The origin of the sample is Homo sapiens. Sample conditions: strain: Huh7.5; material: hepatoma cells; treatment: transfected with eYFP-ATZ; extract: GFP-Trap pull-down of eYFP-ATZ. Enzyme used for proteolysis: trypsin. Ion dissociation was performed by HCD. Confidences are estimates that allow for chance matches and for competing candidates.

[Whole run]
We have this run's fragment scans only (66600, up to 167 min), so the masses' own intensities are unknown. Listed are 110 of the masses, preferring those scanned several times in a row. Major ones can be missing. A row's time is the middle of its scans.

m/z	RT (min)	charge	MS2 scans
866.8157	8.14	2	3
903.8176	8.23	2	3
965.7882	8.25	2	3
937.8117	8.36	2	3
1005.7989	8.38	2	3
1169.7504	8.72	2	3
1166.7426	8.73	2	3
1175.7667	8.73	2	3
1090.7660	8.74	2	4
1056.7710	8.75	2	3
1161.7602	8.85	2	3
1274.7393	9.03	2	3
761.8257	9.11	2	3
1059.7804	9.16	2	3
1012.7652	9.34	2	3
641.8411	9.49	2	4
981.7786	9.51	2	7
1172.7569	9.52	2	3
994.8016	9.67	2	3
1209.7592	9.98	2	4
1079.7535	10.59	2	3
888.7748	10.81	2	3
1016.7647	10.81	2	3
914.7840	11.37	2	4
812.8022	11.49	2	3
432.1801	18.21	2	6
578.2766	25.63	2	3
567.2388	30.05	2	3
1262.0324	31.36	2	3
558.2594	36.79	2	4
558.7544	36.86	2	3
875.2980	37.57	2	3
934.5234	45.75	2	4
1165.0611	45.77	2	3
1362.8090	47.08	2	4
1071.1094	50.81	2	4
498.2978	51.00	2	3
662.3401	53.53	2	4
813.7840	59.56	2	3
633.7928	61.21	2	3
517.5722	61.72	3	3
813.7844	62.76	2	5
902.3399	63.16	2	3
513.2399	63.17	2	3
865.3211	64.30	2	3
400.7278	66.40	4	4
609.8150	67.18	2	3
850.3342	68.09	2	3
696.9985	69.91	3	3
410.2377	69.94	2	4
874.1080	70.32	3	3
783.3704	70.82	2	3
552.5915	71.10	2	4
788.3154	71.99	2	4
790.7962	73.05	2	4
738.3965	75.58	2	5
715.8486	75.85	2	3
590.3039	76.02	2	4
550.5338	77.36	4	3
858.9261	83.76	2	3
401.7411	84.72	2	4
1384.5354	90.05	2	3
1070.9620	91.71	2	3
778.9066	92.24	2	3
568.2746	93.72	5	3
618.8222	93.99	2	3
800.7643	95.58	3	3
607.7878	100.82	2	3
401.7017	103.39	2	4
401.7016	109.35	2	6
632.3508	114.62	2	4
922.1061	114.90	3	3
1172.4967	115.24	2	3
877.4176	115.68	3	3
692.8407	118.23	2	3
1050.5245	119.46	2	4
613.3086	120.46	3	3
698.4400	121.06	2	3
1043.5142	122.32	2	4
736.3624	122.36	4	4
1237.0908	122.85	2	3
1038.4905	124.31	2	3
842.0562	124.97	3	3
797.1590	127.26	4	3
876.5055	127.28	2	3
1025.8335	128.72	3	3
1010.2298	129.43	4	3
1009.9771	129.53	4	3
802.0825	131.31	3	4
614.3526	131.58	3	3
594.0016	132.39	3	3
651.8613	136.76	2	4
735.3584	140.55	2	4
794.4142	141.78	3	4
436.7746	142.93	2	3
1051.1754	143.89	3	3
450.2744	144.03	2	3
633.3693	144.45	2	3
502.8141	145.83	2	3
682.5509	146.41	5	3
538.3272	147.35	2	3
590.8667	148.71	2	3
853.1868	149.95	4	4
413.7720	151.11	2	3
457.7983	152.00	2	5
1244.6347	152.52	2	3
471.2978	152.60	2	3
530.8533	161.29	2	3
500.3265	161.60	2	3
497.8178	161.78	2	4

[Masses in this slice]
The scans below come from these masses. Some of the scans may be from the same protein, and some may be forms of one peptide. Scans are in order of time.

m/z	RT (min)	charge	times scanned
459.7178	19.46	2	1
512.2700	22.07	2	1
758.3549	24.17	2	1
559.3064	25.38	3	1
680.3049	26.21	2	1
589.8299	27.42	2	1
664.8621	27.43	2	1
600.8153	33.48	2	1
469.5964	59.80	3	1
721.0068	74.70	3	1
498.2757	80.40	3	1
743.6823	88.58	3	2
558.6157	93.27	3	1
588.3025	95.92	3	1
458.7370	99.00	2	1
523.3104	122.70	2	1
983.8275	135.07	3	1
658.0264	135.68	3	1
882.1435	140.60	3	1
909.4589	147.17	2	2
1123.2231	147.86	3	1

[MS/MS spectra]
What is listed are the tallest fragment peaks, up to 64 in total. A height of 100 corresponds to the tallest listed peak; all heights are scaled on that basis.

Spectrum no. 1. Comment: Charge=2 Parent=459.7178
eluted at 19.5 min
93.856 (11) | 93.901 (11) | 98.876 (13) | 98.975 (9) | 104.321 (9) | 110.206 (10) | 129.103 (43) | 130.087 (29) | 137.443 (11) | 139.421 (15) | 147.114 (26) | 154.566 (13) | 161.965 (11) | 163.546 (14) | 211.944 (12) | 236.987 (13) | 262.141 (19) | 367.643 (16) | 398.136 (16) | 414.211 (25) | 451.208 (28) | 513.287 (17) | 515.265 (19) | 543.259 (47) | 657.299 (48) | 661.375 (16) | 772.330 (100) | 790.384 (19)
Possible sequences:
1. RQEENDK	90%
From: Spectrin alpha chain, non-erythrocytic 1 (SPTAN1, Q13813)
What each peak is:
129.103: y1-H2O+
130.087: y1-NH3+
147.114: y1+
262.141: y2+
414.211: b3+
451.208: prec-NH3++
543.259: b4+
657.299: b5+
772.330: b6+

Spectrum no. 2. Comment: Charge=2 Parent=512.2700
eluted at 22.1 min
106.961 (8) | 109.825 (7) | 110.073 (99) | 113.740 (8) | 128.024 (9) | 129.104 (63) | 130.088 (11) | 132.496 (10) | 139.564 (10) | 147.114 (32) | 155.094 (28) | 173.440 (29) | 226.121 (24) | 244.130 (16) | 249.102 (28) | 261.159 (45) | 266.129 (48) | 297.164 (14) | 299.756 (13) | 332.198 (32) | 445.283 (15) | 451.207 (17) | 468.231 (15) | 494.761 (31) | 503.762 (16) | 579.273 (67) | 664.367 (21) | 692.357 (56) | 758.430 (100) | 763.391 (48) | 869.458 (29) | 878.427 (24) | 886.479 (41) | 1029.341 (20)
Possible sequences:
1. HQGQQLANK	99%
From: Rho GTPase-activating protein 5 (ARHGAP5, Q13017)
What each peak is:
110.073: immonium H
129.104: y1-H2O+
130.088: y1-NH3+
147.114: y1+
244.130: y2-NH3+
249.102: b2-NH3+
261.159: y2+
266.129: b2+
332.198: y3+
445.283: y4+
451.207: b4+
503.762: prec-NH3++
579.273: b5+
692.357: b6+
758.430: y7+
763.391: b7+
869.458: y8-NH3+
886.479: y8+

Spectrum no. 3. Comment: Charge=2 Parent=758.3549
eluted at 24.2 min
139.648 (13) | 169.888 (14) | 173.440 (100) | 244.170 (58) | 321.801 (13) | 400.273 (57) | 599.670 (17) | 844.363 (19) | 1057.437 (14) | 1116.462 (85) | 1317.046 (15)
Possible sequences:
1. RAAEEEDEADPKR	60%
From: Parathymosin (PTMS, P20962), if the peptide is right
What each peak is:
400.273: y3+
1116.462: b10+

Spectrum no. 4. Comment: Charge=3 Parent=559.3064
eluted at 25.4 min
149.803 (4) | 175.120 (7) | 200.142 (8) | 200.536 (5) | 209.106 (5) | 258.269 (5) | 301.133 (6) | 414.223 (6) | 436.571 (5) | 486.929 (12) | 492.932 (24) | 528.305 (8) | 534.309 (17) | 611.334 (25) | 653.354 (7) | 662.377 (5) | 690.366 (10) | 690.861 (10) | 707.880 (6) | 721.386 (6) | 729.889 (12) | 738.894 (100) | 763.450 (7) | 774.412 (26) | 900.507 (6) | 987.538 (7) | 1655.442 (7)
Possible sequences:
1. KAPGTPHSHTKPYVR	99%
From: Large ribosomal subunit protein eL18 (RPL18, Q07020)
What each peak is:
175.120: y1+
200.142: b2+
492.932: y13+++
534.309: y4+
611.334: y10++
690.366: y12++
729.889: y13-H2O++
738.894: y13++
763.450: y6+
774.412: y14++
900.507: y7+
987.538: y8+

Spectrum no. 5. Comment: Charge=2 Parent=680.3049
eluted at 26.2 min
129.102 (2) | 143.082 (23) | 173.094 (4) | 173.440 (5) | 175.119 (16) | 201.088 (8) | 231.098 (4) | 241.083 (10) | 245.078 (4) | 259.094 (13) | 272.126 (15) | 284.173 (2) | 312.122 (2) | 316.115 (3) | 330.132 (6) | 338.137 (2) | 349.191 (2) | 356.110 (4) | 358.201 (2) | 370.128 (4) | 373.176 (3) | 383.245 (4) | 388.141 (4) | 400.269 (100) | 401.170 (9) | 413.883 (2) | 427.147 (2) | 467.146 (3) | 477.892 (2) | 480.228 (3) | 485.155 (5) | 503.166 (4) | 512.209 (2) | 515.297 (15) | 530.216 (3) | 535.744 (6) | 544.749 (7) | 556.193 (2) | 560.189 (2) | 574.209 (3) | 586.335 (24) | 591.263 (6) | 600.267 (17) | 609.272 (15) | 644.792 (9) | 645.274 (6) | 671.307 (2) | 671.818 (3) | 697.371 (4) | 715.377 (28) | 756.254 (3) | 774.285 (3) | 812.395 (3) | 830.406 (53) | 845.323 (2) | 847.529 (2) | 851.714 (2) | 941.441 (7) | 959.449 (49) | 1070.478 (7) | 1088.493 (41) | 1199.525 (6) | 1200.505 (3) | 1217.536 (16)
Possible sequences:
1. AAEEEDEADPKR	99%
From: Parathymosin (PTMS, P20962)
What each peak is:
143.082: b2+
173.094: int. AE-CO
175.119: y1+
201.088: int. AE
231.098: int. EE-CO
241.083: int. EE-H2O
245.078: int. ED
259.094: int. EE
272.126: b3+
312.122: int. AEE-H2O
316.115: int. DEA
330.132: int. AEE
349.191: y6-H2O++
370.128: int. EEE-H2O
373.176: a4+
383.245: y3-NH3+
388.141: int. EEE
400.269: y3+
401.170: b4+
480.228: y8++
503.166: int. EEED
515.297: y4+
530.216: b5+
535.744: y9-H2O++
544.749: y9++
586.335: y5+
600.267: y10-H2O++
609.272: y10++
644.792: y11++
671.307: prec-H2O++
697.371: y6-H2O+
715.377: y6+
774.285: b7+
812.395: y7-H2O+
830.406: y7+
845.323: b8+
941.441: y8-H2O+
959.449: y8+
1070.478: y9-H2O+
1088.493: y9+
1199.525: y10-H2O+
1200.505: y10-NH3+
1217.536: y10+

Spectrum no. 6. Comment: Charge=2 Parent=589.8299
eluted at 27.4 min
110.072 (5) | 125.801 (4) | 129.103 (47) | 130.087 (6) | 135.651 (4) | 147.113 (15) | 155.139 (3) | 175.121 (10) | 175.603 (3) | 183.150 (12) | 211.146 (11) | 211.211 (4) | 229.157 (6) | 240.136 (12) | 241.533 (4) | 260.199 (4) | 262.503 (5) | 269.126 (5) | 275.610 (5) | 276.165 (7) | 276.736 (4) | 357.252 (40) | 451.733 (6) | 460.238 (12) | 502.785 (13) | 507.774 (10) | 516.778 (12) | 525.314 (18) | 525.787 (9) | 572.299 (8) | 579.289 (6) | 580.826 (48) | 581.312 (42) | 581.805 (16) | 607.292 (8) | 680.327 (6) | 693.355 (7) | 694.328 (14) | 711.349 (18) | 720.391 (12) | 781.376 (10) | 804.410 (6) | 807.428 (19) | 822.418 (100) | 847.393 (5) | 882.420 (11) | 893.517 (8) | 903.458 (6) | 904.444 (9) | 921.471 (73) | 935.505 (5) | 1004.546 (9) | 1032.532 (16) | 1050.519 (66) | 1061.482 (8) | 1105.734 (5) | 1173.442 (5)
Possible sequences:
1. ERYSASKPLK	99%
From: Adenosylhomocysteinase (AHCY, P23526)
What each peak is:
129.103: y1-H2O+
130.087: y1-NH3+
147.113: y1+
183.150: int. PL-CO
211.146: int. PL
260.199: y2+
269.126: b2-NH3+
357.252: y3+
451.733: b8-NH3++
460.238: b8++
507.774: b9-H2O++
516.778: b9++
525.314: y9++
580.826: prec-H2O++
581.312: prec-NH3++
607.292: b5+
694.328: b6+
804.410: b7-H2O+
822.418: b7+
893.517: y8+

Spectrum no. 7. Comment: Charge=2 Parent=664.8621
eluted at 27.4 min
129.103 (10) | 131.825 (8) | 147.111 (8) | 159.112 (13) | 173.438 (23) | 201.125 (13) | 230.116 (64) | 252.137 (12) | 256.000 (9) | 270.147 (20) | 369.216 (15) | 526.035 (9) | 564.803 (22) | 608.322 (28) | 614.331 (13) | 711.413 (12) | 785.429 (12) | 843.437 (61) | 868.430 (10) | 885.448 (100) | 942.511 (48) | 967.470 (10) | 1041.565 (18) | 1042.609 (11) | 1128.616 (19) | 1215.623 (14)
Possible sequences:
1. LSSVVTQHDSKK	99%
From: Tyrosine--tRNA ligase, cytoplasmic (YARS1, P54577)
What each peak is:
129.103: y1-H2O+
147.111: y1+
201.125: b2+
230.116: int. TQ
270.147: b3-H2O+
369.216: b4-H2O+
564.803: y10++
608.322: y11++
614.331: y5+
843.437: y7+
942.511: y8+
967.470: b9+
1041.565: y9+
1128.616: y10+
1215.623: y11+

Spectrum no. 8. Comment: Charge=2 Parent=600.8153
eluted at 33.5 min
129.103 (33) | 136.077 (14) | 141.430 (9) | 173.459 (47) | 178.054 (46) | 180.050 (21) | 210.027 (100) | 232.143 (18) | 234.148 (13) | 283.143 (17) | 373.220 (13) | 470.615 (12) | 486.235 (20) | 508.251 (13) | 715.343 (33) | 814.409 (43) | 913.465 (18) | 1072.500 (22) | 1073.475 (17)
Against scan 7, the neutral mass is about 128.09 Da lighter. Moved by the same mass: that scan's y5+ to 486.235 (y4+ here), y7+ to 715.343 (y6+ here), y8+ to 814.409 (y7+ here), y9+ to 913.465 (y8+ here).
Possible sequences:
1. LSSVVTQHDSK	99%
From: Tyrosine--tRNA ligase, cytoplasmic (YARS1, P54577)
What each peak is:
129.103: y1-H2O+
234.148: y2+
486.235: y4+
715.343: y6+
814.409: y7+
913.465: y8+

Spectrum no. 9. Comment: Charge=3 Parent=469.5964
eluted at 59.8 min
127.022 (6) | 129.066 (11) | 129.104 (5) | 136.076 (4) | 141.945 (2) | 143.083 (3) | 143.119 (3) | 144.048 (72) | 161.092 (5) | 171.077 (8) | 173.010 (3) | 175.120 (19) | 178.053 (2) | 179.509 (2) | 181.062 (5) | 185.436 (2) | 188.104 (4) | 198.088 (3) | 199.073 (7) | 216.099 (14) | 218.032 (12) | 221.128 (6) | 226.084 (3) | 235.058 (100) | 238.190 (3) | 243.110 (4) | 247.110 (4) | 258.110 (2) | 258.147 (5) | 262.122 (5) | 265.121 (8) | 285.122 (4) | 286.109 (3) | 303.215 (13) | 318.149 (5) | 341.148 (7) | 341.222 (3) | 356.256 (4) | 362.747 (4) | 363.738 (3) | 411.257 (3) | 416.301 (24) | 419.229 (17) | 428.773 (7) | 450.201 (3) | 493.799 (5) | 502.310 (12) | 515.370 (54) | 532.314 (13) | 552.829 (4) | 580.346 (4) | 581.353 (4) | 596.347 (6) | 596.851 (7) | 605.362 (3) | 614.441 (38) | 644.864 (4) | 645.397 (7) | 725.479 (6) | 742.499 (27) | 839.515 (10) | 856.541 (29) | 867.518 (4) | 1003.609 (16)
Possible sequences:
1. TNSTFNQVVLKR	99%
From: Large ribosomal subunit protein eL18 (RPL18, Q07020)
What each peak is:
175.120: y1+
188.104: a2+
198.088: b2-H2O+
199.073: b2-NH3+
216.099: b2+
243.110: int. NQ
262.122: int. FN
285.122: b3-H2O+
286.109: b3-NH3+
303.215: y2+
416.301: y3+
428.773: y7++
450.201: int. NSTF
493.799: y8-NH3++
502.310: y8++
515.370: y4+
552.829: y9++
596.347: y10++
596.851: y10++ iso1
614.441: y5+
644.864: y11-NH3++
725.479: y6-NH3+
742.499: y6+
839.515: y7-NH3+
856.541: y7+
1003.609: y8+

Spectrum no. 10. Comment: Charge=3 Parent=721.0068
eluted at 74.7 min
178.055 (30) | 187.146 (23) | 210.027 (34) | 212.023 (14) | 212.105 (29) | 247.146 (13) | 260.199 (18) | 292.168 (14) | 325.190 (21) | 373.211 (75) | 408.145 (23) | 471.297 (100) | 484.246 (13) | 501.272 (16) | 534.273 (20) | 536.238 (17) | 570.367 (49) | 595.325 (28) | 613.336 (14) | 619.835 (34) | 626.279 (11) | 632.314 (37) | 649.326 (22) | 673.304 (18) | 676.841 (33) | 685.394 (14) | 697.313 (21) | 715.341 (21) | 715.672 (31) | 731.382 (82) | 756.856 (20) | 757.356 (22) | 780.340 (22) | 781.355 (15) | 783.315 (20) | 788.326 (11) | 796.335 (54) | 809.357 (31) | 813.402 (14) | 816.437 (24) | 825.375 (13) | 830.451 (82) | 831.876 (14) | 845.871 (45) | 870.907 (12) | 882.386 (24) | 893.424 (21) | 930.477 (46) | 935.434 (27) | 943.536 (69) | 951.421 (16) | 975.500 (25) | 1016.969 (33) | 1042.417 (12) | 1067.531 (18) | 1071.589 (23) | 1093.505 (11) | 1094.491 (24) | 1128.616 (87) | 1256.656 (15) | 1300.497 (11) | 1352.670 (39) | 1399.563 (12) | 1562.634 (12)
Possible sequences:
1. KYEDIC[Carbamidomethyl]PSTHNMDVPNIK	99%
From: Eukaryotic translation initiation factor 5A-1 (EIF5A, P63241) (or a close relative)
What each peak is:
212.105: int. PN
260.199: y2+
292.168: b2+
325.190: int. PNI
408.145: int. YED
471.297: y4+
534.273: y9++
536.238: b4+
570.367: y5+
649.326: b5+
673.304: b11++
676.841: y12++
685.394: y6+
715.341: prec-NH3+++
715.672: prec-NH3+++ iso1
756.856: y13++
757.356: y13++ iso1
796.335: b13++
809.357: b6+
813.402: y14++
816.437: y7+
845.871: b14++
870.907: y15++
930.477: y8+
935.434: y16++
951.421: b16++
1016.969: y17++
1067.531: y9+
1094.491: b9+
1352.670: y12+
Another precursor seems to contribute: VSQGQLVVMQPEK, 2+, precursor 721.89. Ions: y3+ 373.211, y4+ 501.272, b6+ 613.336, y5+ 632.314, y6+ 731.382, y7+ 830.451, y8+ 943.536, y9+ 1071.589, y10+ 1128.616

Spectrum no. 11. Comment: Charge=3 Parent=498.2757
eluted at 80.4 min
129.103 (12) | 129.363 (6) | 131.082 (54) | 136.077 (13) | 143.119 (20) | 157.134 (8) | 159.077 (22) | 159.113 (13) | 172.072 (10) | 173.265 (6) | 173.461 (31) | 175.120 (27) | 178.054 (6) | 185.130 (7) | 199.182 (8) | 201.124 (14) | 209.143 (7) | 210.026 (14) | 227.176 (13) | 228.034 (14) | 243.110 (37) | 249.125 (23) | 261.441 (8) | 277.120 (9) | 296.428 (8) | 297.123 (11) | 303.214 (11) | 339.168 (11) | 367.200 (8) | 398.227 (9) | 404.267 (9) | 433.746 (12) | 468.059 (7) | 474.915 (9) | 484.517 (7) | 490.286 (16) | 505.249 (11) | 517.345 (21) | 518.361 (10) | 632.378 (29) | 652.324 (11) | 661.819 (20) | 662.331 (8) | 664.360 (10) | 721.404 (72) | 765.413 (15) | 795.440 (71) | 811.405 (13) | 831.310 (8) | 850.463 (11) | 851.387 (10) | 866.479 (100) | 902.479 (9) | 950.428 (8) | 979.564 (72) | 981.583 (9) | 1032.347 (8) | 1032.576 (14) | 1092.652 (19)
Possible sequences:
1. SANGAILAYDITKR	99%
From: Ras-related protein Rab-43 (RAB43, Q86YS6)
What each peak is:
131.082: a2+
136.077: immonium Y
157.134: int. AI-CO
159.077: b2+
172.072: int. NG
175.120: y1+
185.130: int. AI
199.182: int. IL-CO
227.176: int. IL
243.110: int. ANG
303.214: y2+
398.227: y6++
404.267: y3+
433.746: y7++
490.286: y8++
517.345: y4+
632.378: y5+
795.440: y6+
866.479: y7+
979.564: y8+
1092.652: y9+

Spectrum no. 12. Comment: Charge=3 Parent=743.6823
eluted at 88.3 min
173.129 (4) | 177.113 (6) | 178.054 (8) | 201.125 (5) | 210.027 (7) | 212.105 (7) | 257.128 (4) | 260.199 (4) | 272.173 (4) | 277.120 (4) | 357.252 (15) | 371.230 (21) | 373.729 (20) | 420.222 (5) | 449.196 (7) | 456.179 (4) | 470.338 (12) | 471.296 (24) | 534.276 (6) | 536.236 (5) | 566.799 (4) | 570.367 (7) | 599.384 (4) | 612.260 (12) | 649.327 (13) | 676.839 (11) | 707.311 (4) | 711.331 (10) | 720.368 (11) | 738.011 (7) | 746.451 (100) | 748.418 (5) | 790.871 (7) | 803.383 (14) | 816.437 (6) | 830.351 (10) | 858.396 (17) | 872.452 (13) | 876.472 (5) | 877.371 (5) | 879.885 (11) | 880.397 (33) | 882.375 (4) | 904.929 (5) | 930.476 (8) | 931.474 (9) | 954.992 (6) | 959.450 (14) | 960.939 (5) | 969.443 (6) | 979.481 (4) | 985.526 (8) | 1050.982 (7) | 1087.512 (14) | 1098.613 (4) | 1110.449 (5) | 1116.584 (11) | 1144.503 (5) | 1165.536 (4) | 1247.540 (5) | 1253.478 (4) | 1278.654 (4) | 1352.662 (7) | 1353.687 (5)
Possible sequences: unidentified

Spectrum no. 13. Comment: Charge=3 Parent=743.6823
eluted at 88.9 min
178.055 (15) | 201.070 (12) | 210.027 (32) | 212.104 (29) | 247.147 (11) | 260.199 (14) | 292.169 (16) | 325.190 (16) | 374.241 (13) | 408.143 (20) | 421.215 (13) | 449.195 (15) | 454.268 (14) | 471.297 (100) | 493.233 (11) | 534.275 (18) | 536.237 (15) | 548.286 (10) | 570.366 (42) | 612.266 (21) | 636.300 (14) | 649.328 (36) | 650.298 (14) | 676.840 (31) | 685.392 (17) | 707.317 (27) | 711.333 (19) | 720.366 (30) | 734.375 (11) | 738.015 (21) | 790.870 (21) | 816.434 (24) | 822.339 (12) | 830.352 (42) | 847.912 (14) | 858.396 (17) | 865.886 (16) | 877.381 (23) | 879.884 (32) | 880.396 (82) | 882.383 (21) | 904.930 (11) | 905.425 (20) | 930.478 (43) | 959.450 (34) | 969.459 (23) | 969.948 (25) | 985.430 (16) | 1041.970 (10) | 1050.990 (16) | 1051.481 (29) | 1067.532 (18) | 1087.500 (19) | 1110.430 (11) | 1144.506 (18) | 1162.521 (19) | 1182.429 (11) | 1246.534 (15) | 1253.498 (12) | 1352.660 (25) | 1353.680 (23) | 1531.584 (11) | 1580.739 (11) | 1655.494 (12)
Possible sequences: no confident match

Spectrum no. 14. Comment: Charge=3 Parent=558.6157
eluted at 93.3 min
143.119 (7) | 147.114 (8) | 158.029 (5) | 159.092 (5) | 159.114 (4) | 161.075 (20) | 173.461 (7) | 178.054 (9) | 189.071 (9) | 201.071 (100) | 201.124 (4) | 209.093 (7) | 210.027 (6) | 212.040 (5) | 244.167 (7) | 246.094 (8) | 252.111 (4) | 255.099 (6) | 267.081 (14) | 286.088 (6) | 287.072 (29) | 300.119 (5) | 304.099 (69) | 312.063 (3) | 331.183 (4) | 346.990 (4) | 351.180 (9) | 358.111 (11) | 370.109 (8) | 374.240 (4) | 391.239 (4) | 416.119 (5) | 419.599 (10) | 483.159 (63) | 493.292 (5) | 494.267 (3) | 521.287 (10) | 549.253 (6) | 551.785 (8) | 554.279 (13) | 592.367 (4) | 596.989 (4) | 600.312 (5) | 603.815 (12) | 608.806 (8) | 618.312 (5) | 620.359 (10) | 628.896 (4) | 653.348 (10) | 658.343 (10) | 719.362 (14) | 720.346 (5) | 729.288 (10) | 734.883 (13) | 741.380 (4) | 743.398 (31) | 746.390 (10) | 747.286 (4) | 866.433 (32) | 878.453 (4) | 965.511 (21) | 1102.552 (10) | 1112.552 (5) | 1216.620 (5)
Possible sequences:
1. GMGLVNHVFTEDNLK	99%
From: Amidophosphoribosyltransferase (PPAT, Q06203)
What each peak is:
147.114: y1+
161.075: a2+
189.071: b2+
246.094: b3+
351.180: y6-H2O++
374.240: y3+
551.785: y9++
554.279: b6-H2O+
600.312: y5-H2O+
608.806: y10++
618.312: y5+
658.343: y11++
719.362: y6+
734.883: y13-NH3++
743.398: y13++
866.433: y7+
965.511: y8+
1102.552: y9+
1216.620: y10+

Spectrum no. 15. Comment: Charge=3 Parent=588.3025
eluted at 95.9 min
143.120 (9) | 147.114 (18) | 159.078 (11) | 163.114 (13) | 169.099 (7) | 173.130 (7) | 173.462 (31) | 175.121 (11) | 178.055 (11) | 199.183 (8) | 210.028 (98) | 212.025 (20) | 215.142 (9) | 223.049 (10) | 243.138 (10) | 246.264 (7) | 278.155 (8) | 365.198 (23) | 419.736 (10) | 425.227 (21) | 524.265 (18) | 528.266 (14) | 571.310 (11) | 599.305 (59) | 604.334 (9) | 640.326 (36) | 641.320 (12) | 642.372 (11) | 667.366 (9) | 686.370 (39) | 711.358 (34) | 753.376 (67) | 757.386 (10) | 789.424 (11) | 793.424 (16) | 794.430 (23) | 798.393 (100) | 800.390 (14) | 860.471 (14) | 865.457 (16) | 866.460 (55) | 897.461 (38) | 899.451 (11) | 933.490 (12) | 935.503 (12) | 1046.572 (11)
Possible sequences:
1. GAHVYAPGIVSASQFMK	99%
From: tRNA (cytosine(72)-C(5))-methyltransferase NSUN6 (NSUN6, Q8TEA1)
What each peak is:
147.114: y1+
159.078: int. SA
169.099: int. AP
278.155: y2+
365.198: b4+
425.227: y3+
528.266: b5+
571.310: a6+
599.305: b6+
640.326: y5+
711.358: y6+
753.376: b8+
798.393: y7+
800.390: b16-NH3++
866.460: b9+
897.461: y8+

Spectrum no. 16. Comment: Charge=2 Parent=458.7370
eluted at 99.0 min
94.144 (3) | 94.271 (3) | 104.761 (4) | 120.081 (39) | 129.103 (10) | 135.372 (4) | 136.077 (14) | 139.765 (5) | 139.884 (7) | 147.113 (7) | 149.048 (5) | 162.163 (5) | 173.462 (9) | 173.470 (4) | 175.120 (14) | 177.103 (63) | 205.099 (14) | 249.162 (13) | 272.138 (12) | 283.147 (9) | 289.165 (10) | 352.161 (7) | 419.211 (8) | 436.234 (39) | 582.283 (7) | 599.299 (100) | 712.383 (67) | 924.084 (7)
Possible sequences:
1. GFLYFNR	99%
From: Cleavage and polyadenylation specificity factor subunit 1 (CPSF1, Q10570)
What each peak is:
120.081: immonium F
136.077: immonium Y
175.120: y1+
177.103: a2+
205.099: b2+
272.138: y2-NH3+
289.165: y2+
419.211: y3-NH3+
436.234: y3+
599.299: y4+
712.383: y5+

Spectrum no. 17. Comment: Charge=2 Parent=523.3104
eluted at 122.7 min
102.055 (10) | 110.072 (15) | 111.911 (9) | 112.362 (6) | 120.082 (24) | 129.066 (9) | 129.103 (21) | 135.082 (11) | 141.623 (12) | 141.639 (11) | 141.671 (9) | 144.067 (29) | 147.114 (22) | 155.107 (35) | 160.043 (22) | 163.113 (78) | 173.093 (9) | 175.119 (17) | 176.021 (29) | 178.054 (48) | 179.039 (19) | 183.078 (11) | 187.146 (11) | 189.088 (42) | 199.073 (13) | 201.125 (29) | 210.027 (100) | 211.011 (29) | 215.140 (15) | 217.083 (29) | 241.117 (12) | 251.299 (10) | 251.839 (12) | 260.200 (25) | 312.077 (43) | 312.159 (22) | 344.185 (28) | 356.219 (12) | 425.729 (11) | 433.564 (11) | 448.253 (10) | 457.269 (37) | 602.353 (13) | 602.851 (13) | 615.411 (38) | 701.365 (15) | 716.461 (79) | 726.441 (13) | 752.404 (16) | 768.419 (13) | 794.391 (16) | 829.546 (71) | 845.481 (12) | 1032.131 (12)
Possible sequences:
1. DTLTLEILK	98%
From: Organic anion transporter 7 (SLC22A9, Q8IVM8)
What each peak is:
102.055: immonium E
129.103: y1-H2O+
147.114: y1+
189.088: a2+
199.073: b2-H2O+
217.083: b2+
260.200: y2+
312.159: b3-H2O+
344.185: int. TLE
356.219: int. LEI
457.269: int. LTLE
615.411: y5+
716.461: y6+
768.419: b7-H2O+
829.546: y7+

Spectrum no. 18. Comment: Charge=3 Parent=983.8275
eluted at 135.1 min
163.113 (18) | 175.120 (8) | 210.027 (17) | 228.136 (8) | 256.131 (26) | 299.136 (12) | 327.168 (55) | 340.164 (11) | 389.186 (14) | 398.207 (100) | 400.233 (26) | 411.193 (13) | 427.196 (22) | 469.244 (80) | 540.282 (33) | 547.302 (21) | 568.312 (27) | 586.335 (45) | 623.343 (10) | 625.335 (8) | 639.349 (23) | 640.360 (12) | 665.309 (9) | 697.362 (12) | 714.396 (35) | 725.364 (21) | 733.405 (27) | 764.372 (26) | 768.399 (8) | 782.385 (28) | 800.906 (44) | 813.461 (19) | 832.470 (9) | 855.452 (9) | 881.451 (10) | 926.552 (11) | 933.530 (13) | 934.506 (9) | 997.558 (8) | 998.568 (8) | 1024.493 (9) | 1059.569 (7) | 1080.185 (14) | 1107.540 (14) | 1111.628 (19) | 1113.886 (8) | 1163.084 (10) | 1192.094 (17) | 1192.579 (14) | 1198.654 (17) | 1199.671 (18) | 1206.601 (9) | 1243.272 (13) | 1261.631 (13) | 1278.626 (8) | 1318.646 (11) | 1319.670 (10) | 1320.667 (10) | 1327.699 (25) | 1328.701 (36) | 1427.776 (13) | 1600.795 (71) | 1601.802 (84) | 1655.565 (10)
Possible sequences:
1. [Acetyl]-AAAAAAVGPGAGGAGSAVPGGAGPC[Carbamidomethyl]ATVSVFPGAR	90%
From: Histone-arginine methyltransferase CARM1 (CARM1, Q86X55)
What each peak is:
175.120: y1+
228.136: a3+
256.131: b3+
327.168: b4+
340.164: int. PGAGG
398.207: b5+
400.233: y4+
469.244: b6+
547.302: y5+
568.312: b7+
625.335: b8+
733.405: y7+
800.906: y17++
832.470: y8+
933.530: y9+
1163.084: y27++
1600.795: y17+
1601.802: y17+ iso1

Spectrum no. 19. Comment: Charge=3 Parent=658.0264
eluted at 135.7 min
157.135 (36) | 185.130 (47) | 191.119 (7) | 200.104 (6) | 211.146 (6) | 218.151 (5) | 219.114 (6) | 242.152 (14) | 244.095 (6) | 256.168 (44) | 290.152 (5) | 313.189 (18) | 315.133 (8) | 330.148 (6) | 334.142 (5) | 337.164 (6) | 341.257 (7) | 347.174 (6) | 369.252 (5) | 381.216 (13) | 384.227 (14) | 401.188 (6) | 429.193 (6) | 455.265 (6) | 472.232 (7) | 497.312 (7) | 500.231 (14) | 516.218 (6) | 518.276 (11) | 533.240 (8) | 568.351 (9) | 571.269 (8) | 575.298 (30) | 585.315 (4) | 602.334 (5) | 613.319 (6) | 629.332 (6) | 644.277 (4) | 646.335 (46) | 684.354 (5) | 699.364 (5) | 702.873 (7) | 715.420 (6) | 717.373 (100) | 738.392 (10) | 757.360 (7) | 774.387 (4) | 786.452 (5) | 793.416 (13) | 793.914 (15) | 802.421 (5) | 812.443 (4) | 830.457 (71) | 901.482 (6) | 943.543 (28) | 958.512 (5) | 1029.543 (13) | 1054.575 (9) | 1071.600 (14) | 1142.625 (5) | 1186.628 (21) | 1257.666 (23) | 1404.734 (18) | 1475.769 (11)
Possible sequences:
1. IAALQAFADQLIAAGHYAK	99%
From: Spectrin alpha chain, non-erythrocytic 1 (SPTAN1, Q13813)
What each peak is:
157.135: a2+
185.130: b2+
191.119: int. AF-CO
200.104: int. QA
218.151: y2+
219.114: int. AF
242.152: int. LQ
244.095: int. DQ
256.168: b3+
290.152: int. AFA
313.189: int. ALQ
315.133: int. ADQ
334.142: int. FAD
337.164: int. AAGH
341.257: a4+
347.174: int. QAF
369.252: b4+
381.216: y3+
384.227: int. AALQ
429.193: int. AGHY
497.312: b5+
518.276: y4+
568.351: b6+
575.298: y5+
629.332: y12++
646.335: y6+
702.873: y13++
715.420: b7+
717.373: y7+
738.392: y14++
786.452: b8+
793.416: y15-H2O++
793.914: y15-NH3++
802.421: y15++
830.457: y8+
901.482: b9+
943.543: y9+
1029.543: b10+
1054.575: y10-NH3+
1071.600: y10+
1142.625: b11+
1186.628: y11+
1257.666: y12+
1404.734: y13+
1475.769: y14+

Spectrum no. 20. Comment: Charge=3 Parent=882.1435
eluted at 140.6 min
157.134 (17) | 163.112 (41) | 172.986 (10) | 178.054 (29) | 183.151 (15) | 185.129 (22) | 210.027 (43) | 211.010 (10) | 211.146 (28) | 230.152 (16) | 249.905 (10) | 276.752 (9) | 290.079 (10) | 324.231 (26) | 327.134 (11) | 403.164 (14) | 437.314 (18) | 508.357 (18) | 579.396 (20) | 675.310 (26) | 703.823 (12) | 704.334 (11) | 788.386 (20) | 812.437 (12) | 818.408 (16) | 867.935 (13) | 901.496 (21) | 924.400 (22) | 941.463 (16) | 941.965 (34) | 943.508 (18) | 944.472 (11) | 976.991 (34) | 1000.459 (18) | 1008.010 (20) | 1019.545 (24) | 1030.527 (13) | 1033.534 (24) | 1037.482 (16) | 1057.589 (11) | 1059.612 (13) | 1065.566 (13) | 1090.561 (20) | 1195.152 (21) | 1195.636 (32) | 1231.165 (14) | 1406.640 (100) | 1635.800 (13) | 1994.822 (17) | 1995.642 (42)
Possible sequences: no peptide assigned

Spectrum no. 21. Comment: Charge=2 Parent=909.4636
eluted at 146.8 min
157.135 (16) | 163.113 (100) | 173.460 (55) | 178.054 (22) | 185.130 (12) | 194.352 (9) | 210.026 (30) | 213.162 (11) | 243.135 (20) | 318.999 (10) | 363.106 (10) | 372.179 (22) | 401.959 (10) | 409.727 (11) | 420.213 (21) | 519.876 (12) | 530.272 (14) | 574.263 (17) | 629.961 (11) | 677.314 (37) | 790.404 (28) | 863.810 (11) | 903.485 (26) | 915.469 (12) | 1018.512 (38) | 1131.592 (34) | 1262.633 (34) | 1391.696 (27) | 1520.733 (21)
Possible sequences:
1. AIIEEMLDLLEQSEGK	99%
From: Pyroglutamyl-peptidase 1 (PGPEP1, Q9NXJ5)
What each peak is:
157.135: a2+
185.130: b2+
243.135: int. IE
372.179: int. IEE
420.213: y4+
677.314: y6+
790.404: y7+
903.485: y8+
915.469: b8+
1018.512: y9+
1131.592: y10+
1262.633: y11+
1391.696: y12+
1520.733: y13+

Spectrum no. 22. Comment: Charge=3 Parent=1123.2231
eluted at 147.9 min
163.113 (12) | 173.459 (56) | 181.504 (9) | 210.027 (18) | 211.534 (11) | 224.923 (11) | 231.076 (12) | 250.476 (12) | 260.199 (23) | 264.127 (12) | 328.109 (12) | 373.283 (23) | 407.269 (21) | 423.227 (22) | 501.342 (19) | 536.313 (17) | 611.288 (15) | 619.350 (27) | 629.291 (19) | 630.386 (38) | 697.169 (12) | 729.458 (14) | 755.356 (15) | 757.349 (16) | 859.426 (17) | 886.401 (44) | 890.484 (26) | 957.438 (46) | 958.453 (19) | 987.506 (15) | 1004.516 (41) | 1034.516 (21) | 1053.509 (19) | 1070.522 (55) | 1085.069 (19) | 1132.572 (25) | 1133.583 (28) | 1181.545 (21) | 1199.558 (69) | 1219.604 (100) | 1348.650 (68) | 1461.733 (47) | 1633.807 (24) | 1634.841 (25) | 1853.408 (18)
Possible sequences:
1. DQGSQLQEALEPDPLLTALESQDC[Carbamidomethyl]VEQLLK	99%
From: Serine/threonine-protein phosphatase 6 regulatory subunit 2 (PPP6R2, O75170)
What each peak is:
260.199: y2+
373.283: y3+
423.227: int. PDPL
501.342: y4+
536.313: int. PDPLL
611.288: b6-H2O+
629.291: b6+
630.386: y5+
729.458: y6+
757.349: b7+
886.401: b8+
957.438: b9+
1004.516: y8+
1070.522: b10+
1085.069: y19++
1132.572: y9+
1133.583: y9+ iso1
1181.545: b11-H2O+
1199.558: b11+
1219.604: y10+
1348.650: y11+
1461.733: y12+
1633.807: y14+

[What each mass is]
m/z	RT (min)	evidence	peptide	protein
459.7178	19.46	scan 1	RQEENDK	SPTAN1
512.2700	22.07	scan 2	HQGQQLANK	ARHGAP5
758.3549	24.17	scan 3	RAAEEEDEADPKR (uncertain)	PTMS, if the peptide is right
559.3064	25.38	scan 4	KAPGTPHSHTKPYVR	RPL18
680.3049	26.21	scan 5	AAEEEDEADPKR	PTMS
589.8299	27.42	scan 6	ERYSASKPLK	AHCY
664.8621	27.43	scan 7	LSSVVTQHDSKK	YARS1
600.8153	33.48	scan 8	LSSVVTQHDSK	YARS1
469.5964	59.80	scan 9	TNSTFNQVVLKR	RPL18
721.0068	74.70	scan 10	KYEDIC[Carbamidomethyl]PSTHNMDVPNIK	EIF5A (or a close relative)
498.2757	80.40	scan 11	SANGAILAYDITKR	RAB43
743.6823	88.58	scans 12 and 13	unknown	-
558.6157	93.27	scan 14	GMGLVNHVFTEDNLK	PPAT
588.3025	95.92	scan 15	GAHVYAPGIVSASQFMK	NSUN6
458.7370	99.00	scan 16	GFLYFNR	CPSF1
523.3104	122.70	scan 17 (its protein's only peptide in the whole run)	DTLTLEILK	SLC22A9 (rests on one peptide)
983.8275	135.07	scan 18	[Acetyl]-AAAAAAVGPGAGGAGSAVPGGAGPC[Carbamidomethyl]ATVSVFPGAR	CARM1
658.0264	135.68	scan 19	IAALQAFADQLIAAGHYAK	SPTAN1
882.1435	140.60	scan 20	unknown	-
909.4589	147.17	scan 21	AIIEEMLDLLEQSEGK	PGPEP1
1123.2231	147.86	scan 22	DQGSQLQEALEPDPLLTALESQDC[Carbamidomethyl]VEQLLK	PPP6R2

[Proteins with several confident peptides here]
- Scans 1 and 19: 2 peptides of Spectrin alpha chain, non-erythrocytic 1 (SPTAN1, Q13813). These scans cover residues 1501-1519 and 2199-2205 of its 2472 residues.
- Scans 4 and 9: 2 peptides of Large ribosomal subunit protein eL18 (RPL18, Q07020). These scans cover residues 39-50 and 154-168 of its 188 residues.
- Scans 7 and 8: 2 peptides of Tyrosine--tRNA ligase, cytoplasmic (YARS1, P54577). These scans cover residues 136-147 of its 528 residues.